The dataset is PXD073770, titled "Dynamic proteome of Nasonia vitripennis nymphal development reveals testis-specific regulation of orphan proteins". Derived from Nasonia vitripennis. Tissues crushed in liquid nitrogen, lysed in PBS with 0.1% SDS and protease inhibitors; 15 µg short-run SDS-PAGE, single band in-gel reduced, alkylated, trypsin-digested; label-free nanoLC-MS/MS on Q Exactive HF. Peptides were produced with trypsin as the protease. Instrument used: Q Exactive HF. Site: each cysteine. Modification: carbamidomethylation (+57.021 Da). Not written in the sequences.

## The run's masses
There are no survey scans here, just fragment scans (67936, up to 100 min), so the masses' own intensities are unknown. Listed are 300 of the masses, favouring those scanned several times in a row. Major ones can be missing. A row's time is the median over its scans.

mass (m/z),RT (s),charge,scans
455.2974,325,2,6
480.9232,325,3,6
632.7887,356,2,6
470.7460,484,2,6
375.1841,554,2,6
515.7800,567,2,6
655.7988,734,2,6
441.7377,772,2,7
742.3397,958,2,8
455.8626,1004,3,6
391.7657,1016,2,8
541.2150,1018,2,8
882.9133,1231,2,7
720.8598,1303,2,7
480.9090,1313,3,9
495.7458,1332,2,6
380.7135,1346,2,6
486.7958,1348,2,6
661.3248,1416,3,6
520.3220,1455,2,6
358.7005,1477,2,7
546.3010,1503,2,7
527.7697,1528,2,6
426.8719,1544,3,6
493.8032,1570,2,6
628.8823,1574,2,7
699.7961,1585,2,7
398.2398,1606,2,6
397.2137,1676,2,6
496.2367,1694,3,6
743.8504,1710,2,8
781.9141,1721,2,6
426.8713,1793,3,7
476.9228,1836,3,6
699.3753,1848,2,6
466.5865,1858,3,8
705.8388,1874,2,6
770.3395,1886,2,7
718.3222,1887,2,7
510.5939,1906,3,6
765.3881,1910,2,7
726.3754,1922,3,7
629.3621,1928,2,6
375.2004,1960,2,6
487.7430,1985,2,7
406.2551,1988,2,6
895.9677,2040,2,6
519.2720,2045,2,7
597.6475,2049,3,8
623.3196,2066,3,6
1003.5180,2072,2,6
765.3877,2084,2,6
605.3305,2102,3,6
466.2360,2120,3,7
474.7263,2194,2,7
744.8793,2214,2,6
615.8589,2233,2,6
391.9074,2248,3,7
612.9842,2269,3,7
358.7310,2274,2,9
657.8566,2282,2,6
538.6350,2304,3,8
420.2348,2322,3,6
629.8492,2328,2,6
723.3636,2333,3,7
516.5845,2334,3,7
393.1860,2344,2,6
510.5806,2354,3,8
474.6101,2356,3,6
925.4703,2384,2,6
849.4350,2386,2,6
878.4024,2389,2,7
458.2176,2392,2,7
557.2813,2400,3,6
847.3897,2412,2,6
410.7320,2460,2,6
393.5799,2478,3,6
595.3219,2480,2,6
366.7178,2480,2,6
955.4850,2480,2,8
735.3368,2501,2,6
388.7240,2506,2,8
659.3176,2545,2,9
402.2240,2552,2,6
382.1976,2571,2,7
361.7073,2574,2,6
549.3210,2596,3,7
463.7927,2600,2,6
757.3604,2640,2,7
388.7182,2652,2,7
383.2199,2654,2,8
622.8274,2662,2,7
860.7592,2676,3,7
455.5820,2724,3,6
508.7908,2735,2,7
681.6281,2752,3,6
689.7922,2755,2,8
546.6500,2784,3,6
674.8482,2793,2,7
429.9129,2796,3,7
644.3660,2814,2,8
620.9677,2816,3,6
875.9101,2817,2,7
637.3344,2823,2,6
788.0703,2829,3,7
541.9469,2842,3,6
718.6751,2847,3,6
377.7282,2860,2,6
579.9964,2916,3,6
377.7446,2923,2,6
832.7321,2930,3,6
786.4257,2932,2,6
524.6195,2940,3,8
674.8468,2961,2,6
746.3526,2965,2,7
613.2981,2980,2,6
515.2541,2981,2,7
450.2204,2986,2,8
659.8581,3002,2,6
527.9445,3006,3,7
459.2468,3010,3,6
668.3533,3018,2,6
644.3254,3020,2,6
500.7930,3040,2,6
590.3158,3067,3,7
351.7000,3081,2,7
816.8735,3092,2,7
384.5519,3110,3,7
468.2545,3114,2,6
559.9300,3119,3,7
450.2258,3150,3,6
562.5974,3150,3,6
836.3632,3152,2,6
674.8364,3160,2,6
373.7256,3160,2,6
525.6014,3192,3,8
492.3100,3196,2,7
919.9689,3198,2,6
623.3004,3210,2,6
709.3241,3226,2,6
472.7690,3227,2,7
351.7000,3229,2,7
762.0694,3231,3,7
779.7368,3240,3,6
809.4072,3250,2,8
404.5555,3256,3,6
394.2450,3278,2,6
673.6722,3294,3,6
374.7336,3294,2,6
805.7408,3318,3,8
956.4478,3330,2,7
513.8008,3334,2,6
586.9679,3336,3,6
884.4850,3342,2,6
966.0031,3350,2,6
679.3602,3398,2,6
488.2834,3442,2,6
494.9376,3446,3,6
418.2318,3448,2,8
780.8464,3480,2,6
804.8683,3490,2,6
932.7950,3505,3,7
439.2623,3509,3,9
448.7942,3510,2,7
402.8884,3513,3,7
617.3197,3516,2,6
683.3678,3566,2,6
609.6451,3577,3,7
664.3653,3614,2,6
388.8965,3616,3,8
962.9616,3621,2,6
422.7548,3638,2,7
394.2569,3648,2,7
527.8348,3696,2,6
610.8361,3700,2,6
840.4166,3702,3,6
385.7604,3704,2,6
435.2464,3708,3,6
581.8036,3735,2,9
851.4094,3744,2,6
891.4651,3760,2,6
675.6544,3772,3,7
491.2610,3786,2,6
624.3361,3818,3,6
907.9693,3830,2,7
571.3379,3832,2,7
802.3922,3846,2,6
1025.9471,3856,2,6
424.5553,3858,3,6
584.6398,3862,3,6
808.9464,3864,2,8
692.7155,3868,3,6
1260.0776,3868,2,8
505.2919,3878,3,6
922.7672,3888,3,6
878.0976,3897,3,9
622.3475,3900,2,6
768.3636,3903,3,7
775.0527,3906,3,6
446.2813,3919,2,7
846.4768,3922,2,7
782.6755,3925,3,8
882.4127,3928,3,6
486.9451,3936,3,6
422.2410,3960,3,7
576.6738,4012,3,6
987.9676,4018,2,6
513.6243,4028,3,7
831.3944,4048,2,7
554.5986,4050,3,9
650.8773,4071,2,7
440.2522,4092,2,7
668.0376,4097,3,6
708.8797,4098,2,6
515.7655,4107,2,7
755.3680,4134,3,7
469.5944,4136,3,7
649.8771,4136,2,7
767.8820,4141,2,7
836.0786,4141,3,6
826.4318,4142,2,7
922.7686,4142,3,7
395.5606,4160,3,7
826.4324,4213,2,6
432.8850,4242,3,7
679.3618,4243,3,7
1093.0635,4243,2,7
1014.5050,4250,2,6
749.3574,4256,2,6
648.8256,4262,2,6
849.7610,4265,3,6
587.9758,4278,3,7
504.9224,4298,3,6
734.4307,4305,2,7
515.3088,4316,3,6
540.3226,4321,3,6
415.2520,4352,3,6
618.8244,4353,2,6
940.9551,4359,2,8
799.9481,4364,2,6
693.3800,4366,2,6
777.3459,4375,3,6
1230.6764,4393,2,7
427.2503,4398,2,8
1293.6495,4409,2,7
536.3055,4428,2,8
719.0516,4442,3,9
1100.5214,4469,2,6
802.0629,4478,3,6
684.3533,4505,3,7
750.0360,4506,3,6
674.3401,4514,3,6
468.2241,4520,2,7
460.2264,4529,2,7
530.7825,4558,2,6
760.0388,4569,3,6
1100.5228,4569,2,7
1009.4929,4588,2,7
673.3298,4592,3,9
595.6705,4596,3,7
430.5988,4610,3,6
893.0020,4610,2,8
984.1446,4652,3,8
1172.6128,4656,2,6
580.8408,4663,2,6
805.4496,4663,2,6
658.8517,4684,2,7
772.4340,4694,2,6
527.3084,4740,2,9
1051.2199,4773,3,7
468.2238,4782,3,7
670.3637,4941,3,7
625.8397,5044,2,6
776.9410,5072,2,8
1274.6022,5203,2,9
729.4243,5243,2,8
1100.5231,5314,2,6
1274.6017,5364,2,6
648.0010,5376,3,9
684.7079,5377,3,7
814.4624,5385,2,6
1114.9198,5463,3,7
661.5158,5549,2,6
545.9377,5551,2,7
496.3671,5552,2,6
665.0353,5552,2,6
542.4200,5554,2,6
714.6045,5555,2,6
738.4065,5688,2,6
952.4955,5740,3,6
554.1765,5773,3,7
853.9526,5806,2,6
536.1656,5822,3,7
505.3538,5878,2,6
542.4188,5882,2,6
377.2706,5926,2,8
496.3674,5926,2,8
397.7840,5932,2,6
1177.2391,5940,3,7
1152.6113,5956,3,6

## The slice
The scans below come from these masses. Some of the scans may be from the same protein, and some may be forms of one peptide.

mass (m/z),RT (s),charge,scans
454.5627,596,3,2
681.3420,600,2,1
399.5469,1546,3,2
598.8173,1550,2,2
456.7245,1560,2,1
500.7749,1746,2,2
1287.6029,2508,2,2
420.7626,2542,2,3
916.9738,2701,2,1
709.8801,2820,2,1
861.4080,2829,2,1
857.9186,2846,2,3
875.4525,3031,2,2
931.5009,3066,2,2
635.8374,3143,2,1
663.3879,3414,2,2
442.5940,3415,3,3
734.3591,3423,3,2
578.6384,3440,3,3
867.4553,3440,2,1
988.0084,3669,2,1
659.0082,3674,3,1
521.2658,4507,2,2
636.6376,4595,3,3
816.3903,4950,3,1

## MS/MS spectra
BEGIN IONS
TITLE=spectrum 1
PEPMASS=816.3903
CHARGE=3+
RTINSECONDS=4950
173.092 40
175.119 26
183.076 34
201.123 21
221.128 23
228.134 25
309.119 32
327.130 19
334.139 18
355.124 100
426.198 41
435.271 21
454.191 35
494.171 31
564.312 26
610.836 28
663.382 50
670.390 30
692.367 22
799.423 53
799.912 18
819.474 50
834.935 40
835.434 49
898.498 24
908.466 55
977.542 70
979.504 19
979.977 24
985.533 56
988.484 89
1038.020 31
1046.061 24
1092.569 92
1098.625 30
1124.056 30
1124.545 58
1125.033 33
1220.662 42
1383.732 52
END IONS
What each peak is: 173.09 is a(2); 175.12 is y(1); 183.08 is b(2)-H2O; 334.14 is int. FAD; 355.12 is b(4)-H2O; 435.27 is y(3); 454.19 is b(5)-H2O; 494.17 is int. CFAD; 564.31 is y(4); 610.84 is y(11)++; 663.38 is y(5); 692.37 is y(12)++; 799.42 is y(14)++; 819.47 is y(7); 834.94 is y(15)++; 835.43 is y(15)++ iso1; 908.47 is y(16)++; 977.54 is y(9); 979.98 is y(17)-NH3++; 988.48 is y(17)++; 1038.02 is y(18)++; 1092.57 is y(10); 1220.66 is y(11); 1383.73 is y(12)
Possible sequences: {"EAGDVCFADVYKDGTGVVEFLR": "confident, 99%"}
From: RRM domain-containing protein (100121801, A0A7M7LJK8)

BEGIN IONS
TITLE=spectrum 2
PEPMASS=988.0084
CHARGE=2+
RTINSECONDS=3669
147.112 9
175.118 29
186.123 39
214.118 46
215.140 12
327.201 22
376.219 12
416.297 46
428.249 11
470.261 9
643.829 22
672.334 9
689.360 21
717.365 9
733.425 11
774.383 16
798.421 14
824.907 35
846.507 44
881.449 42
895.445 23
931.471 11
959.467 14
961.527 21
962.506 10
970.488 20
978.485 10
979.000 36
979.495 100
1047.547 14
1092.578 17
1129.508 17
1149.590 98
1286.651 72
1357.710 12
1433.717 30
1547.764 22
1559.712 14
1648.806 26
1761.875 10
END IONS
What each peak is: 175.12 is y(1); 186.12 is a(2); 214.12 is b(2); 215.14 is int. LT; 327.20 is b(3); 416.30 is y(3); 428.25 is b(4); 643.83 is y(11)++; 689.36 is b(6); 717.37 is y(12)++; 733.43 is y(6); 774.38 is y(13)++; 824.91 is y(14)++; 846.51 is y(7); 881.45 is y(15)++; 961.53 is y(8); 979.00 is precursor-H2O++; 979.50 is precursor-NH3++; 1092.58 is y(9); 1129.51 is b(10); 1149.59 is y(10); 1286.65 is y(11); 1433.72 is y(12); 1547.76 is y(13); 1559.71 is b(14); 1648.81 is y(14); 1761.88 is y(15)
Possible sequences: {"NVLTNFHGMDLTTDKLR": "confident, 99%"}
From: Small ribosomal subunit protein eS1 (100115751, A0A7M7LJ09)

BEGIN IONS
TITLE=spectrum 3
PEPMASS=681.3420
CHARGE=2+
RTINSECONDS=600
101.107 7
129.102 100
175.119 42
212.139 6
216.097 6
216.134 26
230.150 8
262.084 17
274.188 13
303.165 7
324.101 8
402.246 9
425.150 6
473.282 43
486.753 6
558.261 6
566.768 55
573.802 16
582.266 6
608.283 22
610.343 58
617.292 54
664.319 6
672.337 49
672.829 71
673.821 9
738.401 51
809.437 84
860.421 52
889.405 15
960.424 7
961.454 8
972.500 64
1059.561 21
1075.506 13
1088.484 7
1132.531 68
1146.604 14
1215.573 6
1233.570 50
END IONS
What each peak is: 101.11 is a(1); 175.12 is y(1); 212.14 is b(2)-H2O; 230.15 is b(2); 262.08 is int. TC; 274.19 is y(2); 324.10 is int. CY; 402.25 is y(3); 425.15 is int. TCY; 473.28 is y(4); 486.75 is y(8)++; 558.26 is y(9)-NH3++; 566.77 is y(9)++; 608.28 is y(10)-H2O++; 610.34 is y(5); 617.29 is y(10)++; 672.34 is precursor-H2O++; 672.83 is precursor-NH3++; 738.40 is y(6); 809.44 is y(7); 889.41 is b(7); 972.50 is y(8); 1088.48 is b(9); 1132.53 is y(9); 1215.57 is y(10)-H2O; 1233.57 is y(10)
Possible sequences: {"KTCYAQHAQVR": "confident, 99%"}
From: Small ribosomal subunit protein eS1 (100115751, A0A7M7LJ09)

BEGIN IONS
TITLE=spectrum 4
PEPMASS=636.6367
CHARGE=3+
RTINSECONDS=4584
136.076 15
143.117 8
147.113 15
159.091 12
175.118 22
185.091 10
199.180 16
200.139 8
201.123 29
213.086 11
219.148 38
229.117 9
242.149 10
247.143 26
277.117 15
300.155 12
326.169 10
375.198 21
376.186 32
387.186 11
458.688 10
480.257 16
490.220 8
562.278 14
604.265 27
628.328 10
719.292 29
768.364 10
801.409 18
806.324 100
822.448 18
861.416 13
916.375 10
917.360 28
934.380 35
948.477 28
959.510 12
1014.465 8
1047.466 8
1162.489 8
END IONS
What each peak is: 175.12 is y(1); 201.12 is int. SL; 219.15 is a(2); 229.12 is int. EV; 242.15 is int. LQ; 247.14 is b(2); 277.12 is int. FE; 300.16 is int. LAD; 375.20 is y(3); 376.19 is b(3); 387.19 is int. SLAD; 458.69 is y(8)-H2O++; 490.22 is y(4); 562.28 is b(5); 604.27 is y(5); 719.29 is y(6); 806.32 is y(7); 916.38 is y(8)-H2O; 917.36 is y(8)-NH3; 934.38 is y(8); 1047.47 is y(9); 1162.49 is y(10)
Possible sequences: {"VFEVSLADLQSDNDAER": "confident, 99%"}
From: Small ribosomal subunit protein eS1 (100115751, A0A7M7LJ09)

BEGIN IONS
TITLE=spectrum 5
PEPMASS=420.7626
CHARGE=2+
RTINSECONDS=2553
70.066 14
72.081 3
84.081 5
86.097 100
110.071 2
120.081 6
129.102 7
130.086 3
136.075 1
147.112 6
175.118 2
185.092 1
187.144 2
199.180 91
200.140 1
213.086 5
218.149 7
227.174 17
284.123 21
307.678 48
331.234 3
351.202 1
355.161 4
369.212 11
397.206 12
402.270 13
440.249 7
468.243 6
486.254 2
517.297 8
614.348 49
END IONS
What each peak is: 70.07 is immonium P; 84.08 is immonium K-NH3; 86.10 is immonium L/I; 129.10 is y(1)-H2O; 130.09 is y(1)-NH3; 147.11 is y(1); 185.09 is int. PD-CO; 199.18 is a(2); 200.14 is y(2)-H2O; 213.09 is int. PD; 218.15 is y(2); 227.17 is b(2); 284.12 is int. PDA; 307.68 is y(6)++; 331.23 is y(3); 397.21 is int. LPDA; 402.27 is y(4); 468.24 is int. PDAIA; 517.30 is y(5); 614.35 is y(6)
Possible sequences: {"LLPDAIAK": "confident, 99%"}
From: Small ribosomal subunit protein eS1 (100115751, A0A7M7LJ09)

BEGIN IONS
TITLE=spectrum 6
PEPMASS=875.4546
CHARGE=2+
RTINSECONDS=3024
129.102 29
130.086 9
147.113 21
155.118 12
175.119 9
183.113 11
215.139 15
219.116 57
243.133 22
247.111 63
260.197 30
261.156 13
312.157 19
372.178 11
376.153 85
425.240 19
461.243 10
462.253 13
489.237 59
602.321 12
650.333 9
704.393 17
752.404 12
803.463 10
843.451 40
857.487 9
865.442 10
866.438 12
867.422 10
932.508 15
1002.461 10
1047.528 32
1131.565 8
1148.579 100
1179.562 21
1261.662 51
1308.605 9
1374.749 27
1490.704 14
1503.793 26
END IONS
What each peak is: 129.10 is y(1)-H2O; 130.09 is y(1)-NH3; 147.11 is y(1); 183.11 is b(2)-CH4SO; 215.14 is int. IT; 219.12 is a(2); 243.13 is int. EL; 247.11 is b(2); 260.20 is y(2); 312.16 is b(3)-CH4SO; 376.15 is b(3); 425.24 is b(4)-CH4SO; 461.24 is a(4); 462.25 is y(4); 489.24 is b(4); 602.32 is b(5); 704.39 is y(6); 752.40 is y(13)++; 803.46 is y(7); 843.45 is precursor-CH4SO++; 866.44 is precursor-H2O++; 932.51 is y(8); 1047.53 is y(9); 1148.58 is y(10); 1261.66 is y(11); 1374.75 is y(12); 1490.70 is b(13); 1503.79 is y(13)
Possible sequences: {"M[Oxidation]VELITDEVNKSDLK": "confident, 99%"}
From: Small ribosomal subunit protein eS1 (100115751, A0A7M7LJ09)

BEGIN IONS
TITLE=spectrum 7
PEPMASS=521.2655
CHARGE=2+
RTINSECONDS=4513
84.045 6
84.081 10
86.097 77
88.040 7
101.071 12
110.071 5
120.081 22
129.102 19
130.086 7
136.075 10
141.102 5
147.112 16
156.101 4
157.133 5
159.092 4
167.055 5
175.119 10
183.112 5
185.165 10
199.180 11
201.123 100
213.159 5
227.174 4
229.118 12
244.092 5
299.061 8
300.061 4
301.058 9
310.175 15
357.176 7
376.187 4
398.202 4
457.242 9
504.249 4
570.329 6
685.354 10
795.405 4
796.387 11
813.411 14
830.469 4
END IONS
What each peak is: 84.05 is immonium Q-NH3; 84.08 is immonium K-NH3; 86.10 is immonium L/I; 88.04 is a(1); 101.07 is immonium Q; 120.08 is immonium F; 129.10 is y(1)-H2O; 130.09 is y(1)-NH3; 136.08 is immonium Y; 147.11 is y(1); 201.12 is a(2); 229.12 is b(2); 244.09 is int. QD; 310.18 is y(2); 357.18 is b(3); 376.19 is int. DLF; 398.20 is y(6)-H2O++; 457.24 is y(3); 570.33 is y(4); 685.35 is y(5); 795.41 is y(6)-H2O; 796.39 is y(6)-NH3; 813.41 is y(6)
Possible sequences: {"DIQDLFYK": "confident, 99%"}
From: RRM domain-containing protein (100121801, A0A7M7LJK8)

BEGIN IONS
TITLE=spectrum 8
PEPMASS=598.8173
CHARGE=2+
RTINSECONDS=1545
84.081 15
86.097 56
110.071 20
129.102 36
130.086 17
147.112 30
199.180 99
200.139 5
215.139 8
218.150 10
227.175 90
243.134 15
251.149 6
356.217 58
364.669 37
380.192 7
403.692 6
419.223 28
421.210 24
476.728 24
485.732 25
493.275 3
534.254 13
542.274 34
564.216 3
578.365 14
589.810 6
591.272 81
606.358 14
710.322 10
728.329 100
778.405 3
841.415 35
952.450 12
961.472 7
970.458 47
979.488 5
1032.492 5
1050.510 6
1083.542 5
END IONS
What each peak is: 84.08 is immonium K-NH3; 86.10 is immonium L/I; 110.07 is immonium H; 129.10 is y(1)-H2O; 130.09 is y(1)-NH3; 147.11 is y(1); 199.18 is a(2); 200.14 is y(2)-H2O; 215.14 is int. LE-CO; 218.15 is y(2); 227.18 is b(2); 243.13 is int. LE; 251.15 is int. LH; 356.22 is b(3); 364.67 is y(8)++; 380.19 is int. ELH; 419.22 is y(5); 421.21 is y(9)++; 476.73 is y(10)-H2O++; 485.73 is y(10)++; 493.28 is int. LELH; 534.25 is y(6); 542.27 is y(11)++; 578.37 is a(5); 589.81 is precursor-H2O++; 591.27 is y(7); 606.36 is b(5); 710.32 is y(8)-H2O; 728.33 is y(8); 778.41 is b(7); 841.42 is y(9); 952.45 is y(10)-H2O; 961.47 is b(10)-H2O; 970.46 is y(10); 979.49 is b(10); 1050.51 is b(11); 1083.54 is y(11)
Possible sequences: {"LLELHGDGGSAK": "confident, 99%"}
From: Small ribosomal subunit protein eS1 (100115751, A0A7M7LJ09)

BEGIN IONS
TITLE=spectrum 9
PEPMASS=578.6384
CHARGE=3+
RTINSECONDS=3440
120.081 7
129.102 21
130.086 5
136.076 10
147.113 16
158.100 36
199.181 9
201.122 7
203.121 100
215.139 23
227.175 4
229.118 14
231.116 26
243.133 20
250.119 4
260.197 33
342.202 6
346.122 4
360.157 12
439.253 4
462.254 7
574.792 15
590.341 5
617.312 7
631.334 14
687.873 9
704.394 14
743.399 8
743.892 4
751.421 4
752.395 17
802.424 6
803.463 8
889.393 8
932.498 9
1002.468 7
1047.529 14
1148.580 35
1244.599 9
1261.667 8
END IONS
Against scan 6, this peptide measures about 16.00 Da lighter. Recurring here: scan 6's y(4), y(6), y(7), y(8), y(9), y(10), y(11) and y(13)++. Shifted by that mass: scan 6's b(2) to 231.12, b(3) to 360.16.
What each peak is: 129.10 is y(1)-H2O; 130.09 is y(1)-NH3; 147.11 is y(1); 199.18 is int. LI-CO; 201.12 is int. VE-CO; 203.12 is a(2); 215.14 is int. IT; 227.18 is int. LI; 229.12 is int. VE; 231.12 is b(2); 243.13 is int. EL; 260.20 is y(2); 342.20 is int. VEL; 346.12 is int. TDE; 360.16 is b(3); 462.25 is y(4); 574.79 is y(10)++; 590.34 is y(5); 631.33 is y(11)++; 687.87 is y(12)++; 704.39 is y(6); 743.40 is y(13)-H2O++; 743.89 is y(13)-NH3++; 752.40 is y(13)++; 803.46 is y(7); 932.50 is y(8); 1047.53 is y(9); 1148.58 is y(10); 1261.67 is y(11)
Possible sequences: {"MVELITDEVNKSDLK": "confident, 99%"}
From: Small ribosomal subunit protein eS1 (100115751, A0A7M7LJ09)

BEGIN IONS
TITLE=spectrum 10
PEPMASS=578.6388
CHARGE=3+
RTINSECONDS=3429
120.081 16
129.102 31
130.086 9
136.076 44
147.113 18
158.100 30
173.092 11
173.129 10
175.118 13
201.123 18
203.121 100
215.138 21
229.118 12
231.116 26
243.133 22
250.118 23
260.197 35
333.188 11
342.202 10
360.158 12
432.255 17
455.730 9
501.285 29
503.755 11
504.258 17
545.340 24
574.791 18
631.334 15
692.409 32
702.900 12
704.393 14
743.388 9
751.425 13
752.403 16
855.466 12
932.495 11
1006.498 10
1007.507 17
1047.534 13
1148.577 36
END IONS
The same precursor as scan 9 and at about the same time. The peaks in common include that scan's y(2), y(6), y(8), y(9), y(10), y(10)++, y(11)++ and y(13)++.
What each peak is: 129.10 is y(1)-H2O; 130.09 is y(1)-NH3; 147.11 is y(1); 201.12 is int. VE-CO; 203.12 is a(2); 215.14 is int. IT; 229.12 is int. VE; 231.12 is b(2); 243.13 is int. EL; 260.20 is y(2); 342.20 is int. VEL; 360.16 is b(3); 574.79 is y(10)++; 631.33 is y(11)++; 704.39 is y(6); 743.39 is y(13)-H2O++; 752.40 is y(13)++; 932.50 is y(8); 1047.53 is y(9); 1148.58 is y(10)
Possible sequences: {"MVELITDEVNKSDLK": "confident, 99%"}
From: Small ribosomal subunit protein eS1 (100115751, A0A7M7LJ09)
Probable second peptide in the scan: EATYFIVASR, 2+, precursor 578.80. Ions: 175.12 is y(1); 333.19 is y(3); 432.26 is y(4); 545.34 is y(5); 692.41 is y(6); 855.47 is y(7)

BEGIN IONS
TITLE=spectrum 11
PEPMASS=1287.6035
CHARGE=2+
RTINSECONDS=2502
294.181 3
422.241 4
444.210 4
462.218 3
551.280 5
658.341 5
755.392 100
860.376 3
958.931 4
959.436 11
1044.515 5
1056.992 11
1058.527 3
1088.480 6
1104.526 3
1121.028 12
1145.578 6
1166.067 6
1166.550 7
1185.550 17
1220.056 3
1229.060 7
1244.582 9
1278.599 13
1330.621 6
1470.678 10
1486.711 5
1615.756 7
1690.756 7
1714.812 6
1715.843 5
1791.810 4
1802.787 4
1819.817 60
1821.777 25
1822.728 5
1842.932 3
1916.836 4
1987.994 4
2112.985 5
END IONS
What each peak is: 294.18 is int. PPV; 422.24 is int. PPVQ; 444.21 is y(4)-H2O; 462.22 is y(4); 551.28 is int. PPVQE; 658.34 is y(6); 755.39 is y(7); 860.38 is b(10); 958.93 is b(19)++; 959.44 is b(11); 1044.52 is y(19)++; 1056.99 is b(21)++; 1088.48 is b(12); 1104.53 is y(10); 1121.03 is b(22)++; 1166.07 is y(22)++; 1185.55 is b(23)++; 1220.06 is b(24)-H2O++; 1229.06 is b(24)++; 1244.58 is b(13); 1278.60 is precursor-H2O++; 1330.62 is y(12); 1470.68 is b(15); 1486.71 is y(13); 1615.76 is y(14); 1690.76 is b(17); 1714.81 is y(15); 1791.81 is a(18); 1802.79 is b(18)-NH3; 1819.82 is b(18); 1842.93 is y(16); 1916.84 is b(19); 2112.99 is b(21)
Possible sequences: {"GGEGGETGSKVERPEGYEPPVQESV": "confident, 99%"}
From: Small ribosomal subunit protein eS1 (100115751, A0A7M7LJ09)

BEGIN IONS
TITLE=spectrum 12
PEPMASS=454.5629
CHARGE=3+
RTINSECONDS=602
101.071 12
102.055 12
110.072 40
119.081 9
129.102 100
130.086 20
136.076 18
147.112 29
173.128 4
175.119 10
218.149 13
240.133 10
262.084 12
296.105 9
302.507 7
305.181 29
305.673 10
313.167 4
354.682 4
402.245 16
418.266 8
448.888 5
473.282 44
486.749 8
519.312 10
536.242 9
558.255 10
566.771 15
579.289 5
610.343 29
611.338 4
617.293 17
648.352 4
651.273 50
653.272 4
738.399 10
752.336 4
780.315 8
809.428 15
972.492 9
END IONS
The same neutral mass as scan 3, in a different charge state and at about the same time. Recurring here: that scan's y(4), y(5), y(6), y(7), y(8), y(8)++, y(9)++ and y(10)++.
What each peak is: 101.07 is immonium Q; 110.07 is immonium H; 136.08 is immonium Y; 175.12 is y(1); 262.08 is int. TC; 305.67 is y(5)++; 402.25 is y(3); 448.89 is precursor-NH3+++; 473.28 is y(4); 486.75 is y(8)++; 536.24 is b(9)-NH3++; 558.26 is y(9)-NH3++; 566.77 is y(9)++; 610.34 is y(5); 617.29 is y(10)++; 738.40 is y(6); 752.34 is b(6); 809.43 is y(7); 972.49 is y(8)
Possible sequences: {"KTCYAQHAQVR": "confident, 99%"}
From: Small ribosomal subunit protein eS1 (100115751, A0A7M7LJ09)

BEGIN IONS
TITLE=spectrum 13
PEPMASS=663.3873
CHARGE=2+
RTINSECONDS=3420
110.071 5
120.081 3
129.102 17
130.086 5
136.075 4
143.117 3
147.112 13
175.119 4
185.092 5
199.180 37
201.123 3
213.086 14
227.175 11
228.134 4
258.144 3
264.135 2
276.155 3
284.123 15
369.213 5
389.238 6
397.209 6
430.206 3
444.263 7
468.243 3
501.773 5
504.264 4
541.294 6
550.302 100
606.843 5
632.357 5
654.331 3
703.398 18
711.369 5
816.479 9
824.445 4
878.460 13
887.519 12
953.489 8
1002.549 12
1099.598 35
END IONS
Against scan 5, the neutral mass is about 485.25 Da heavier. Shared peaks include scan 5's b(2) and y(1). Shifted by that mass: that scan's y(2) to 703.40 (y(6) here), y(3) to 816.48 (y(7) here), y(4) to 887.52 (y(8) here), y(5) to 1002.55 (y(9) here), y(6) to 1099.60 (y(10) here).
What each peak is: 129.10 is y(1)-H2O; 130.09 is y(1)-NH3; 147.11 is y(1); 185.09 is int. PD-CO; 199.18 is a(2); 213.09 is int. PD; 227.18 is b(2); 258.14 is y(2)-H2O; 276.16 is y(2); 284.12 is int. PDA; 389.24 is y(3); 397.21 is int. LPDA; 444.26 is y(8)++; 468.24 is int. PDAIA; 501.77 is y(9)++; 504.26 is y(4); 541.29 is y(10)-H2O++; 550.30 is y(10)++; 606.84 is y(11)++; 632.36 is y(5); 703.40 is y(6); 816.48 is y(7); 887.52 is y(8); 1002.55 is y(9); 1099.60 is y(10)
Possible sequences: {"LLPDAIAKDIEK": "confident, 99%"}
From: Small ribosomal subunit protein eS1 (100115751, A0A7M7LJ09)

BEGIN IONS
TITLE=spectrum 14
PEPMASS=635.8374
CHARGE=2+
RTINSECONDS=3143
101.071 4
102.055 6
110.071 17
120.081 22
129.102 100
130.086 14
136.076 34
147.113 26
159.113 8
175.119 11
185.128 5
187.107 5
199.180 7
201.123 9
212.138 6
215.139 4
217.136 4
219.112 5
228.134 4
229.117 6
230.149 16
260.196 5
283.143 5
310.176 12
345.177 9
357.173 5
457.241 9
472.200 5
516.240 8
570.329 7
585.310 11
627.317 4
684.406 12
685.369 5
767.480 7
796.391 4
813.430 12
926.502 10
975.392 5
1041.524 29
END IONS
Against scan 7, the neutral mass is about 229.14 Da heavier. The peaks in common include scan 7's y(1), y(2), y(3) and y(4).
What each peak is: 101.07 is immonium Q; 120.08 is immonium F; 129.10 is y(1)-H2O; 130.09 is y(1)-NH3; 136.08 is immonium Y; 147.11 is y(1); 201.12 is int. DI-CO; 212.14 is b(2)-H2O; 229.12 is int. DI; 230.15 is b(2); 310.18 is y(2); 345.18 is b(3); 457.24 is y(3); 472.20 is int. DIQD; 570.33 is y(4); 585.31 is y(9)++; 627.32 is precursor-NH3++; 796.39 is y(6)-NH3; 926.50 is y(7); 1041.52 is y(8)
Possible sequences: {"TKDIQDLFYK": "confident, 99%"}
From: RRM domain-containing protein (100121801, A0A7M7LJK8)

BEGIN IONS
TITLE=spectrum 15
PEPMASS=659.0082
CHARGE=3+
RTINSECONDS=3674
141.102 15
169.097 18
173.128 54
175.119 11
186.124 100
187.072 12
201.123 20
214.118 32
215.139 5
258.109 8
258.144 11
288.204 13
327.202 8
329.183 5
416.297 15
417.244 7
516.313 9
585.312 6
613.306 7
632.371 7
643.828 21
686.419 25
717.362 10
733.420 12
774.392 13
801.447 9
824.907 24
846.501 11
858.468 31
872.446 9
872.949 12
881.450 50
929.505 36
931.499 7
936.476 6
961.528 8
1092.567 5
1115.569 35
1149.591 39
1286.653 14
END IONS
Same neutral mass as scan 2, at another charge and at about the same time. Recurring here: that scan's y(8), y(9), y(10), y(11), y(11)++, y(12)++, y(14)++ and y(15)++.
What each peak is: 175.12 is y(1); 186.12 is a(2); 214.12 is b(2); 215.14 is int. LT; 288.20 is y(2); 327.20 is b(3); 329.18 is int. LTN; 416.30 is y(3); 632.37 is y(5); 643.83 is y(11)++; 717.36 is y(12)++; 733.42 is y(6); 824.91 is y(14)++; 846.50 is y(7); 872.45 is y(15)-H2O++; 872.95 is y(15)-H2O++ iso1; 881.45 is y(15)++; 961.53 is y(8); 1092.57 is y(9); 1149.59 is y(10); 1286.65 is y(11)
Possible sequences: {"NVLTNFHGMDLTTDKLR": "confident, 99%"}
From: Small ribosomal subunit protein eS1 (100115751, A0A7M7LJ09)
Probable second peptide in the scan: SLGEAGDGLVELR, 2+, precursor 658.35. Ions: 201.12 is b(2); 258.14 is b(3); 417.24 is y(3); 516.31 is y(4); 686.42 is y(6); 801.45 is y(7); 858.47 is y(8); 929.51 is y(9); 1115.57 is y(11)

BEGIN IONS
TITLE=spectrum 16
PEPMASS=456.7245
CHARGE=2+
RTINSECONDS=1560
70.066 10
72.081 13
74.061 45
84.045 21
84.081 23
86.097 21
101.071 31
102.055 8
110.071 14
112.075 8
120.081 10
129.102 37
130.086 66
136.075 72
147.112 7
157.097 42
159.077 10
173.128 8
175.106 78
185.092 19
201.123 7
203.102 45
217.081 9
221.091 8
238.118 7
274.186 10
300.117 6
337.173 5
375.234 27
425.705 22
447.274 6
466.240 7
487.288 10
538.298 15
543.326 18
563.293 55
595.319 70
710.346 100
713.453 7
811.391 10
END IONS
What each peak is: 74.06 is a(1); 86.10 is immonium L/I; 136.08 is immonium Y; 173.13 is int. SL-CO; 175.11 is a(2); 185.09 is b(2)-H2O; 201.12 is int. SL; 203.10 is b(2); 217.08 is int. TD; 221.09 is int. GY; 300.12 is b(3)-H2O; 375.23 is y(3); 538.30 is y(4); 595.32 is y(5); 710.35 is y(6); 811.39 is y(7)
Possible sequences: {"TTDGYSLR": "confident, 99%"}
From: Small ribosomal subunit protein eS1 (100115751, A0A7M7LJ09)

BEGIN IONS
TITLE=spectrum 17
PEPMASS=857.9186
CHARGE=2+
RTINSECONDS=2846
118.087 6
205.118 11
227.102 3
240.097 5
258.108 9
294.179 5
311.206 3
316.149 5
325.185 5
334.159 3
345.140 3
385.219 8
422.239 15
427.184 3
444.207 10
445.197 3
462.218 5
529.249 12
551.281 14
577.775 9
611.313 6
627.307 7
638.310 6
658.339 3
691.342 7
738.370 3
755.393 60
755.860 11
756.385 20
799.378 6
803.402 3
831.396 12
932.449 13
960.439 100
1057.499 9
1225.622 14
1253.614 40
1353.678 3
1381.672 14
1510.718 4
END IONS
Relative to scan 11, this peptide measures about 859.37 Da lighter. The peaks in common include scan 11's y(4), y(6) and y(7). Shifted by that mass, divided by the ion's charge: scan 11's b(13) to 385.22 (b(3) here), b(15) to 611.31 (b(5) here), b(17) to 831.40 (b(7) here), b(18) to 960.44 (b(8) here), b(19)++ to 529.25 (b(9)++ here).
What each peak is: 118.09 is y(1); 205.12 is y(2); 227.10 is int. PE; 240.10 is int. QE-H2O; 258.11 is int. QE; 294.18 is int. PPV; 316.15 is y(3)-H2O; 325.19 is int. PVQ; 334.16 is y(3); 345.14 is int. QES; 385.22 is b(3); 422.24 is int. PPVQ; 444.21 is y(4)-H2O; 445.20 is y(4)-NH3; 462.22 is y(4); 529.25 is b(9)++; 551.28 is int. PPVQE; 577.78 is b(10)++; 611.31 is b(5); 627.31 is b(11)++; 638.31 is int. PPVQES; 658.34 is y(6); 691.34 is b(12)++; 738.37 is y(7)-NH3; 755.39 is y(7); 755.86 is b(13)++; 799.38 is b(14)++; 803.40 is a(7); 831.40 is b(7); 932.45 is a(8); 960.44 is b(8); 1057.50 is b(9); 1225.62 is a(11); 1253.61 is b(11); 1353.68 is a(12); 1381.67 is b(12); 1510.72 is b(13)
Possible sequences: {"VERPEGYEPPVQESV": "confident, 99%"}
From: Small ribosomal subunit protein eS1 (100115751, A0A7M7LJ09)

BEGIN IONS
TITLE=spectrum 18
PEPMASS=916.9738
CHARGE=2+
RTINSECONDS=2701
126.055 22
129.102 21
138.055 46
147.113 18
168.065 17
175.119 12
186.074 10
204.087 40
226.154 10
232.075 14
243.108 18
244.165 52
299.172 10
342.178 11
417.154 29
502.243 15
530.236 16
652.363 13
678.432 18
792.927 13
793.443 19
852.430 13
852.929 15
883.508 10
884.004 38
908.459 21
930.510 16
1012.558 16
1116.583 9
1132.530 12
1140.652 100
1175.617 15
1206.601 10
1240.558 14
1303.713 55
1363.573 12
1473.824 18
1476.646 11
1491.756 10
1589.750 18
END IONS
What each peak is: 129.10 is y(1)-H2O; 147.11 is y(1); 232.08 is b(2); 299.17 is int. QGI; 417.15 is b(4); 502.24 is a(5); 530.24 is b(5); 652.36 is y(10)++; 678.43 is y(5); 792.93 is y(13)-NH3++; 793.44 is y(6); 908.46 is precursor-NH3++; 930.51 is y(7); 1140.65 is y(9); 1303.71 is y(10); 1473.82 is y(12)
Possible sequences: {"ACQGIYPLHDVYIRK": "confident, 99%"}
From: Small ribosomal subunit protein eS1 (100115751, A0A7M7LJ09)

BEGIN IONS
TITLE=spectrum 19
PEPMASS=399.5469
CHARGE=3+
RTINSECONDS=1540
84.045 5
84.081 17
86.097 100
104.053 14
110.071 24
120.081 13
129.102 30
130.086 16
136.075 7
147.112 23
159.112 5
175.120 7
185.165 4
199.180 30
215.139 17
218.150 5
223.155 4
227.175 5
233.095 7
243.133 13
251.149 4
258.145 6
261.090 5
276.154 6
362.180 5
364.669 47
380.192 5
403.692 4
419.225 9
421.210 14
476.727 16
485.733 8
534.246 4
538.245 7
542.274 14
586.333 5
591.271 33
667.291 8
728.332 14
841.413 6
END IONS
The same neutral mass as scan 8, in a different charge state and at about the same time. The peaks in common include that scan's y(6), y(7), y(8), y(8)++, y(9), y(9)++, y(10)++ and y(11)++.
What each peak is: 84.05 is immonium E-H2O; 84.08 is immonium K-NH3; 86.10 is immonium L/I; 110.07 is immonium H; 129.10 is y(1)-H2O; 130.09 is y(1)-NH3; 147.11 is y(1); 199.18 is a(2); 215.14 is int. LE-CO; 218.15 is y(2); 223.16 is int. LH-CO; 227.18 is b(2); 243.13 is int. LE; 251.15 is int. LH; 362.18 is int. ELH-H2O; 364.67 is y(8)++; 380.19 is int. ELH; 419.23 is y(5); 421.21 is y(9)++; 476.73 is y(10)-H2O++; 485.73 is y(10)++; 534.25 is y(6); 542.27 is y(11)++; 591.27 is y(7); 728.33 is y(8); 841.41 is y(9)
Possible sequences: {"LLELHGDGGSAK": "confident, 99%"}
From: Small ribosomal subunit protein eS1 (100115751, A0A7M7LJ09)

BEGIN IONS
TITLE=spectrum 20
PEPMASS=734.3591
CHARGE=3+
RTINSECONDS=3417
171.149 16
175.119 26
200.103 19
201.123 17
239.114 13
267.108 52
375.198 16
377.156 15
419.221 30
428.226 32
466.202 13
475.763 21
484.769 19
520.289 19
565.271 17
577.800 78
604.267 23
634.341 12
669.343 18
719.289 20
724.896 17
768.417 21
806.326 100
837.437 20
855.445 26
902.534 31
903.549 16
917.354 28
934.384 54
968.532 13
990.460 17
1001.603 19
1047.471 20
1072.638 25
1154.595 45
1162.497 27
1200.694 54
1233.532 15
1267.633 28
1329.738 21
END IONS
Relative to scan 4, this peptide measures about 293.17 Da heavier. Recurring here: scan 4's y(1), y(3), y(5), y(6), y(7), y(8), y(9) and y(10). Shifted by that mass: scan 4's b(3) to 669.34 (b(5) here), b(5) to 855.45 (b(7) here).
What each peak is: 175.12 is y(1); 201.12 is int. SL; 375.20 is y(3); 419.22 is b(7)-H2O++; 428.23 is b(7)++; 475.76 is b(8)-H2O++; 484.77 is b(8)++; 520.29 is b(9)++; 577.80 is b(10)++; 604.27 is y(5); 634.34 is b(11)++; 669.34 is b(5); 719.29 is y(6); 768.42 is b(6); 806.33 is y(7); 837.44 is b(7)-H2O; 855.45 is b(7); 917.35 is y(8)-NH3; 934.38 is y(8); 968.53 is b(8); 1047.47 is y(9); 1154.60 is b(10); 1162.50 is y(10); 1233.53 is y(11)
Possible sequences: {"HRVFEVSLADLQSDNDAER": "confident, 99%"}
From: Small ribosomal subunit protein eS1 (100115751, A0A7M7LJ09)

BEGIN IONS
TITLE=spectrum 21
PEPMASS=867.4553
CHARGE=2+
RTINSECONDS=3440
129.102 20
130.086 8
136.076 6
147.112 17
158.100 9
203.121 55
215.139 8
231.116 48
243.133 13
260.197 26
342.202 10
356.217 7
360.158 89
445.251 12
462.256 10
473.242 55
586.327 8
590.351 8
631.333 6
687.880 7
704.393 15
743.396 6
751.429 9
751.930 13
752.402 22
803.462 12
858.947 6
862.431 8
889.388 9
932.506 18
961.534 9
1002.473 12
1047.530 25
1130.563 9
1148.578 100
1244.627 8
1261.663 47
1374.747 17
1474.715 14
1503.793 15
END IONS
The same neutral mass as scan 10, at another charge and at about the same time. Recurring here: scan 10's y(1), y(2), y(6), y(8), y(9), y(10), y(11)++ and y(13)++.
What each peak is: 129.10 is y(1)-H2O; 130.09 is y(1)-NH3; 147.11 is y(1); 203.12 is a(2); 215.14 is int. IT; 231.12 is b(2); 243.13 is int. EL; 260.20 is y(2); 342.20 is int. VEL; 356.22 is int. ELI; 360.16 is b(3); 445.25 is a(4); 462.26 is y(4); 473.24 is b(4); 586.33 is b(5); 590.35 is y(5); 631.33 is y(11)++; 687.88 is y(12)++; 704.39 is y(6); 743.40 is y(13)-H2O++; 752.40 is y(13)++; 803.46 is y(7); 858.95 is precursor-NH3++; 932.51 is y(8); 1047.53 is y(9); 1130.56 is y(10)-H2O; 1148.58 is y(10); 1244.63 is y(11)-NH3; 1261.66 is y(11); 1374.75 is y(12); 1474.72 is b(13); 1503.79 is y(13)
Possible sequences: {"MVELITDEVNKSDLK": "confident, 99%"}
From: Small ribosomal subunit protein eS1 (100115751, A0A7M7LJ09)

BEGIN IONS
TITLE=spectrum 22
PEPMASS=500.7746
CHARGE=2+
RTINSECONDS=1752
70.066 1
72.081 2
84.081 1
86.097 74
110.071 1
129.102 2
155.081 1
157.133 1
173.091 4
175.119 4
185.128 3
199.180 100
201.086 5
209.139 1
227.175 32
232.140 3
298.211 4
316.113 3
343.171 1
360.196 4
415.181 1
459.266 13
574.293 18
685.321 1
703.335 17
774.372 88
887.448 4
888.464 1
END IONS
What each peak is: 72.08 is immonium V; 86.10 is immonium L/I; 157.13 is int. IA-CO; 173.09 is int. AE-CO; 175.12 is y(1); 185.13 is int. IA; 199.18 is a(2); 201.09 is int. AE; 227.18 is b(2); 232.14 is y(2); 298.21 is b(3); 316.11 is int. AED; 343.17 is y(3)-NH3; 360.20 is y(3); 415.18 is int. AEDV; 459.27 is y(4); 574.29 is y(5); 685.32 is y(6)-H2O; 703.34 is y(6); 774.37 is y(7); 887.45 is y(8)
Possible sequences: {"LIAEDVQGR": "confident, 99%"}
From: Small ribosomal subunit protein eS1 (100115751, A0A7M7LJ09)

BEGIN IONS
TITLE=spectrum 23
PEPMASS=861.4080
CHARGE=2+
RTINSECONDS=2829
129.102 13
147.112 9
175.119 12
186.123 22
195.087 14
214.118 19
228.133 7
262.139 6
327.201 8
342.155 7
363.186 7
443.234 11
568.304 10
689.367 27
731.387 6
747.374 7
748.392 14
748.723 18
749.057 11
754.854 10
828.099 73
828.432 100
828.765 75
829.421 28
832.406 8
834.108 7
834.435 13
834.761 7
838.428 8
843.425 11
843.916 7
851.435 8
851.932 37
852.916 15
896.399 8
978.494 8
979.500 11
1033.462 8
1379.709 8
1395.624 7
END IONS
Compared with scan 2, this peptide measures about 253.20 Da lighter. Shared peaks include scan 2's b(2) and b(3). Shifted by that mass, divided by the ion's charge: scan 2's y(10) to 896.40 (y(8) here), y(11) to 1033.46 (y(9) here), y(14) to 1395.62 (y(12) here), y(15)++ to 754.85 (y(13)++ here).
What each peak is: 129.10 is y(1)-H2O; 147.11 is y(1); 186.12 is a(2); 214.12 is b(2); 262.14 is y(2); 327.20 is b(3); 363.19 is y(3); 754.85 is y(13)++; 832.41 is y(8)-CH4SO; 896.40 is y(8); 1033.46 is y(9); 1395.62 is y(12)
Possible sequences: {"NVLTNFHGM[Oxidation]DLTTDK": "confident, 99%"}
From: Small ribosomal subunit protein eS1 (100115751, A0A7M7LJ09)

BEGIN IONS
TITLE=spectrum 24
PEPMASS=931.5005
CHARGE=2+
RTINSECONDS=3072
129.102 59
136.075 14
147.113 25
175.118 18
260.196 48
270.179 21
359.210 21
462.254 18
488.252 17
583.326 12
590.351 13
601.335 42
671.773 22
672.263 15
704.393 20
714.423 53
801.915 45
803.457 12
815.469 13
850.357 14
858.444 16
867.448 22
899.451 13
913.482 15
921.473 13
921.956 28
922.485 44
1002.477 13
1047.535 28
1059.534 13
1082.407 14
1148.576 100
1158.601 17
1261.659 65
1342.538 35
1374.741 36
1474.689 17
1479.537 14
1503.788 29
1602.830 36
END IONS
Relative to scan 21, the neutral mass is about 128.09 Da heavier. Shared peaks include scan 21's y(5), y(6), y(7), y(9), y(10), y(11), y(12) and y(13). Shifted by that mass: scan 21's b(2) to 359.21 (b(3) here), b(3) to 488.25 (b(4) here), b(4) to 601.34 (b(5) here), b(5) to 714.42 (b(6) here).
What each peak is: 129.10 is y(1)-H2O; 147.11 is y(1); 260.20 is y(2); 359.21 is b(3); 462.25 is y(4); 488.25 is b(4); 583.33 is b(5)-H2O; 590.35 is y(5); 601.34 is b(5); 704.39 is y(6); 714.42 is b(6); 803.46 is y(7); 815.47 is b(7); 858.44 is b(15)++; 867.45 is y(15)++; 922.49 is precursor-H2O++; 1047.54 is y(9); 1059.53 is b(9); 1148.58 is y(10); 1158.60 is b(10); 1261.66 is y(11); 1374.74 is y(12); 1503.79 is y(13)
Possible sequences: {"KMVELITDEVNKSDLK": "confident, 99%"}
From: Small ribosomal subunit protein eS1 (100115751, A0A7M7LJ09)

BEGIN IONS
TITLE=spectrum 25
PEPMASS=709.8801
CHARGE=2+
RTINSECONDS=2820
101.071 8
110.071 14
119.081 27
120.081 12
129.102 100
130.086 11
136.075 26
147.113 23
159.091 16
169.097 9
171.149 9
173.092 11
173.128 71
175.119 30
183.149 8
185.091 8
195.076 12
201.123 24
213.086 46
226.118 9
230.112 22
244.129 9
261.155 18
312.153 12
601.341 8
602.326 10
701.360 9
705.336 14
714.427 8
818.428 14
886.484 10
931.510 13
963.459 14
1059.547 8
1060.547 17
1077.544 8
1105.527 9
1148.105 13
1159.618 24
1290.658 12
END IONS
Compared with scan 24, the neutral mass is about 443.24 Da lighter. The peaks in common include scan 24's b(5), b(6), b(9) and y(1). Moved by the same mass: scan 24's y(6) to 261.16 (y(2) here), y(10) to 705.34 (y(6) here), y(11) to 818.43 (y(7) here), y(12) to 931.51 (y(8) here), y(13) to 1060.55 (y(9) here).
What each peak is: 129.10 is y(1)-H2O; 130.09 is y(1)-NH3; 147.11 is y(1); 244.13 is y(2)-NH3; 261.16 is y(2); 601.34 is b(5); 701.36 is precursor-NH3++; 705.34 is y(6); 714.43 is b(6); 818.43 is y(7); 931.51 is y(8); 1059.55 is b(9); 1060.55 is y(9); 1159.62 is y(10); 1290.66 is y(11)
Possible sequences: {"KMVELITDEVNK": "confident, 99%"}
From: Small ribosomal subunit protein eS1 (100115751, A0A7M7LJ09)

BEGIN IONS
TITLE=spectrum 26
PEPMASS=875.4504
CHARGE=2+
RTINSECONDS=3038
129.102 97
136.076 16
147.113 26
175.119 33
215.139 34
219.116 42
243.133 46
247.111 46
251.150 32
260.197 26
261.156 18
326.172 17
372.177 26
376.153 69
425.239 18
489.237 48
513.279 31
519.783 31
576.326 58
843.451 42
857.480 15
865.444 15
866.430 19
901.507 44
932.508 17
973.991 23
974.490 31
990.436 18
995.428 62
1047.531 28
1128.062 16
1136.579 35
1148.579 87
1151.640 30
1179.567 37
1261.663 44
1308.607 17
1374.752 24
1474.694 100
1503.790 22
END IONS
Same precursor as scan 6 and at about the same time. Shared peaks include scan 6's y(1), y(2), y(8), y(9), y(10), y(11), y(12) and y(13).
What each peak is: 129.10 is y(1)-H2O; 147.11 is y(1); 219.12 is a(2); 247.11 is b(2); 260.20 is y(2); 376.15 is b(3); 425.24 is b(4)-CH4SO; 489.24 is b(4); 843.45 is precursor-CH4SO++; 932.51 is y(8); 1047.53 is y(9); 1148.58 is y(10); 1261.66 is y(11); 1374.75 is y(12); 1503.79 is y(13)
Possible sequences: {"M[Oxidation]VELITDEVNKSDLK": "confident, 99%"}
From: Small ribosomal subunit protein eS1 (100115751, A0A7M7LJ09)

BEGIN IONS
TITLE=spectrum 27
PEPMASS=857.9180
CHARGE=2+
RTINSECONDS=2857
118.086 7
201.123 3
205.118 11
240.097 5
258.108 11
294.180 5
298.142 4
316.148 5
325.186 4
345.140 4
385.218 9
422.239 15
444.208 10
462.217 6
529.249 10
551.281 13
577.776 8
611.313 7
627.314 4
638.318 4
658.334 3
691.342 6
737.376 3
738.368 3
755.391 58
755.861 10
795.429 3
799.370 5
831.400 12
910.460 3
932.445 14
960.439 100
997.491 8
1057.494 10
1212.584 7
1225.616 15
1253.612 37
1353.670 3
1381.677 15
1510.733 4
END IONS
Same precursor as scan 17 and at about the same time. The peaks in common include that scan's b(12)++, b(13)++, b(14)++, y(1), y(2), y(4), y(6) and y(7).
What each peak is: 118.09 is y(1); 201.12 is a(2); 205.12 is y(2); 240.10 is int. QE-H2O; 258.11 is int. QE; 294.18 is int. PPV; 316.15 is y(3)-H2O; 325.19 is int. PVQ; 345.14 is int. QES; 385.22 is b(3); 422.24 is int. PPVQ; 444.21 is y(4)-H2O; 462.22 is y(4); 529.25 is b(9)++; 551.28 is int. PPVQE; 577.78 is b(10)++; 611.31 is b(5); 627.31 is b(11)++; 658.33 is y(6); 691.34 is b(12)++; 737.38 is y(7)-H2O; 738.37 is y(7)-NH3; 755.39 is y(7); 755.86 is b(13)++; 799.37 is b(14)++; 831.40 is b(7); 932.45 is a(8); 960.44 is b(8); 1057.49 is b(9); 1225.62 is a(11); 1253.61 is b(11); 1353.67 is a(12); 1381.68 is b(12)
Possible sequences: {"VERPEGYEPPVQESV": "confident, 99%"}
From: Small ribosomal subunit protein eS1 (100115751, A0A7M7LJ09)

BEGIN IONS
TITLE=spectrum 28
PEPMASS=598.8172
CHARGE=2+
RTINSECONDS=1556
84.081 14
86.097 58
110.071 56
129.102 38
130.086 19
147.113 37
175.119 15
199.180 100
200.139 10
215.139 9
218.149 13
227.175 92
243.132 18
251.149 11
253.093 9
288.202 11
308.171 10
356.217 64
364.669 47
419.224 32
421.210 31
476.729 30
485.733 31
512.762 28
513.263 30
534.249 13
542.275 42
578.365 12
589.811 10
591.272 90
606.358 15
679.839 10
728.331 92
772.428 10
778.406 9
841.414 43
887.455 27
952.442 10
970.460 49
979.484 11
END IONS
Same precursor as scan 8 and at about the same time. Recurring here: scan 8's y(7), y(8), y(8)++, y(9), y(9)++, y(10), y(10)++ and y(11)++.
What each peak is: 84.08 is immonium K-NH3; 86.10 is immonium L/I; 110.07 is immonium H; 129.10 is y(1)-H2O; 130.09 is y(1)-NH3; 147.11 is y(1); 199.18 is a(2); 200.14 is y(2)-H2O; 215.14 is int. LE-CO; 218.15 is y(2); 227.18 is b(2); 243.13 is int. LE; 251.15 is int. LH; 308.17 is int. LHG; 356.22 is b(3); 364.67 is y(8)++; 419.22 is y(5); 421.21 is y(9)++; 476.73 is y(10)-H2O++; 485.73 is y(10)++; 534.25 is y(6); 542.28 is y(11)++; 578.37 is a(5); 589.81 is precursor-H2O++; 591.27 is y(7); 606.36 is b(5); 728.33 is y(8); 778.41 is b(7); 841.41 is y(9); 952.44 is y(10)-H2O; 970.46 is y(10); 979.48 is b(10)
Possible sequences: {"LLELHGDGGSAK": "confident, 99%"}
From: Small ribosomal subunit protein eS1 (100115751, A0A7M7LJ09)

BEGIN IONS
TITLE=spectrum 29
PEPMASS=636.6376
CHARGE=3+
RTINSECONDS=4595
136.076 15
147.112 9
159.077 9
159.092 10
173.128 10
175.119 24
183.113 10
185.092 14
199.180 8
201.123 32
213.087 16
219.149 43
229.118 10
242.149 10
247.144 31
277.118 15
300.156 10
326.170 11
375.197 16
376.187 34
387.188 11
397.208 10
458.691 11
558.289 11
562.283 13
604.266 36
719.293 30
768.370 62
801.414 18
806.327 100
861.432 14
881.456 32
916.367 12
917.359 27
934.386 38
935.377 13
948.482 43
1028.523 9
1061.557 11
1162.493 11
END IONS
The same precursor as scan 4 and at about the same time. Recurring here: scan 4's b(5), y(1), y(3), y(5), y(6), y(7), y(8) and y(10).
What each peak is: 173.13 is int. SL-CO; 175.12 is y(1); 183.11 is int. SL-H2O; 201.12 is int. SL; 219.15 is a(2); 229.12 is int. EV; 242.15 is int. LQ; 247.14 is b(2); 277.12 is int. FE; 300.16 is int. LAD; 375.20 is y(3); 376.19 is b(3); 387.19 is int. SLAD; 458.69 is y(8)-H2O++; 562.28 is b(5); 604.27 is y(5); 719.29 is y(6); 806.33 is y(7); 861.43 is b(8); 916.37 is y(8)-H2O; 917.36 is y(8)-NH3; 934.39 is y(8); 1162.49 is y(10)
Possible sequences: {"VFEVSLADLQSDNDAER": "confident, 99%"}
From: Small ribosomal subunit protein eS1 (100115751, A0A7M7LJ09)

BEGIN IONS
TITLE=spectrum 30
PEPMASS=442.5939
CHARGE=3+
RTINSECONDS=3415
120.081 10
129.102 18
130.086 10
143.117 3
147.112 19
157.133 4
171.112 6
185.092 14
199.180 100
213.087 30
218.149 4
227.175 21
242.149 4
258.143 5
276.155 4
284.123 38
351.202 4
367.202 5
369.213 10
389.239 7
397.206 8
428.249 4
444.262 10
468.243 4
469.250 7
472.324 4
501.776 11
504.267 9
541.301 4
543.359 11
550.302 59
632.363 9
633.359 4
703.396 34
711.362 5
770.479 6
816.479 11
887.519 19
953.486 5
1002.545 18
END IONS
Same neutral mass as scan 13, in a different charge state and at about the same time. Recurring here: scan 13's y(5), y(6), y(7), y(8), y(8)++, y(9), y(9)++ and y(10)++.
What each peak is: 129.10 is y(1)-H2O; 130.09 is y(1)-NH3; 147.11 is y(1); 185.09 is int. PD-CO; 199.18 is a(2); 213.09 is int. PD; 227.18 is b(2); 258.14 is y(2)-H2O; 276.16 is y(2); 284.12 is int. PDA; 367.20 is y(10)+++; 389.24 is y(3); 397.21 is int. LPDA; 428.25 is int. IAKD; 444.26 is y(8)++; 468.24 is int. PDAIA; 501.78 is y(9)++; 504.27 is y(4); 541.30 is y(10)-H2O++; 550.30 is y(10)++; 632.36 is y(5); 703.40 is y(6); 816.48 is y(7); 887.52 is y(8); 1002.55 is y(9)
Possible sequences: {"LLPDAIAKDIEK": "confident, 99%"}
From: Small ribosomal subunit protein eS1 (100115751, A0A7M7LJ09)

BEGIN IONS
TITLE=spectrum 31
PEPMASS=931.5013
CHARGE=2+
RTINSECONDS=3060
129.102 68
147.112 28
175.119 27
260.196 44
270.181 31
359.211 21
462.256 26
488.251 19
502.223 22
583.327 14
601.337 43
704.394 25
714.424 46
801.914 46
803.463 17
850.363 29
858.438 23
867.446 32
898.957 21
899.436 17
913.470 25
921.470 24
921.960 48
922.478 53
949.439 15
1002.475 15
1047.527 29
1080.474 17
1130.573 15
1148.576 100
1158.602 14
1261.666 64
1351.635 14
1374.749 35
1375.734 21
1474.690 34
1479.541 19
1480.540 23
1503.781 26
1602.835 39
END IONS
The same precursor as scan 24 and at about the same time. Shared peaks include scan 24's y(6), y(7), y(9), y(10), y(11), y(12), y(13) and y(15)++.
What each peak is: 129.10 is y(1)-H2O; 147.11 is y(1); 260.20 is y(2); 359.21 is b(3); 462.26 is y(4); 488.25 is b(4); 583.33 is b(5)-H2O; 601.34 is b(5); 704.39 is y(6); 714.42 is b(6); 801.91 is b(14)++; 803.46 is y(7); 858.44 is b(15)++; 867.45 is y(15)++; 913.47 is b(8)-NH3; 922.48 is precursor-H2O++; 1047.53 is y(9); 1130.57 is y(10)-H2O; 1148.58 is y(10); 1158.60 is b(10); 1261.67 is y(11); 1374.75 is y(12); 1503.78 is y(13); 1602.84 is b(14)
Possible sequences: {"KMVELITDEVNKSDLK": "confident, 99%"}
From: Small ribosomal subunit protein eS1 (100115751, A0A7M7LJ09)

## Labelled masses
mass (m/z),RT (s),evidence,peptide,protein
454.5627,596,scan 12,KTCYAQHAQVR,Small ribosomal subunit protein eS1 (A0A7M7LJ09)
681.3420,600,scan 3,KTCYAQHAQVR,Small ribosomal subunit protein eS1 (A0A7M7LJ09)
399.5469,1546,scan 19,LLELHGDGGSAK,Small ribosomal subunit protein eS1 (A0A7M7LJ09)
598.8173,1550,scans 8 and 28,LLELHGDGGSAK,Small ribosomal subunit protein eS1 (A0A7M7LJ09)
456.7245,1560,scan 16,TTDGYSLR,Small ribosomal subunit protein eS1 (A0A7M7LJ09)
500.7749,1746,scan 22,LIAEDVQGR,Small ribosomal subunit protein eS1 (A0A7M7LJ09)
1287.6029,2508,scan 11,GGEGGETGSKVERPEGYEPPVQESV,Small ribosomal subunit protein eS1 (A0A7M7LJ09)
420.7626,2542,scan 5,LLPDAIAK,Small ribosomal subunit protein eS1 (A0A7M7LJ09)
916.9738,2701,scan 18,ACQGIYPLHDVYIRK,Small ribosomal subunit protein eS1 (A0A7M7LJ09)
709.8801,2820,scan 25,KMVELITDEVNK,Small ribosomal subunit protein eS1 (A0A7M7LJ09)
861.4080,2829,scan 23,NVLTNFHGM[Oxidation]DLTTDK,Small ribosomal subunit protein eS1 (A0A7M7LJ09)
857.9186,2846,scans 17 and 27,VERPEGYEPPVQESV,Small ribosomal subunit protein eS1 (A0A7M7LJ09)
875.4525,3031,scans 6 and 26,M[Oxidation]VELITDEVNKSDLK,Small ribosomal subunit protein eS1 (A0A7M7LJ09)
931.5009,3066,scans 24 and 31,KMVELITDEVNKSDLK,Small ribosomal subunit protein eS1 (A0A7M7LJ09)
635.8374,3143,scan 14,TKDIQDLFYK,RRM domain-containing protein (A0A7M7LJK8)
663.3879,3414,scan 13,LLPDAIAKDIEK,Small ribosomal subunit protein eS1 (A0A7M7LJ09)
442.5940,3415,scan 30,LLPDAIAKDIEK,Small ribosomal subunit protein eS1 (A0A7M7LJ09)
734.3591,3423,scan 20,HRVFEVSLADLQSDNDAER,Small ribosomal subunit protein eS1 (A0A7M7LJ09)
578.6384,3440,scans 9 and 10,MVELITDEVNKSDLK,Small ribosomal subunit protein eS1 (A0A7M7LJ09)
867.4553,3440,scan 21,MVELITDEVNKSDLK,Small ribosomal subunit protein eS1 (A0A7M7LJ09)
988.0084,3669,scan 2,NVLTNFHGMDLTTDKLR,Small ribosomal subunit protein eS1 (A0A7M7LJ09)
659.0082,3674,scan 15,NVLTNFHGMDLTTDKLR,Small ribosomal subunit protein eS1 (A0A7M7LJ09)
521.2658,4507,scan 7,DIQDLFYK,RRM domain-containing protein (A0A7M7LJK8)
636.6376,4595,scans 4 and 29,VFEVSLADLQSDNDAER,Small ribosomal subunit protein eS1 (A0A7M7LJ09)
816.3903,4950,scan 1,EAGDVCFADVYKDGTGVVEFLR,RRM domain-containing protein (A0A7M7LJK8)

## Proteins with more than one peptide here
- Scans 1, 7 and 14: 3 peptides of RRM domain-containing protein (100121801, A0A7M7LJK8). These scans cover residues 33-42 and 152-173 of its 257 residues.
- Scans 2, 3, 4, 5, 6, 8, 9, 10, 11, 12, 13, 15, 16, 17, 18, 19, 20, 21, 22, 23, 24, 25, 26, 27, 28, 29, 30 and 31: 16 peptides of Small ribosomal subunit protein eS1 (100115751, A0A7M7LJ09). These scans cover residues 64-82, 89-114, 132-139, 155-165, 170-185, 191-217 and 231-267 of its 267 residues.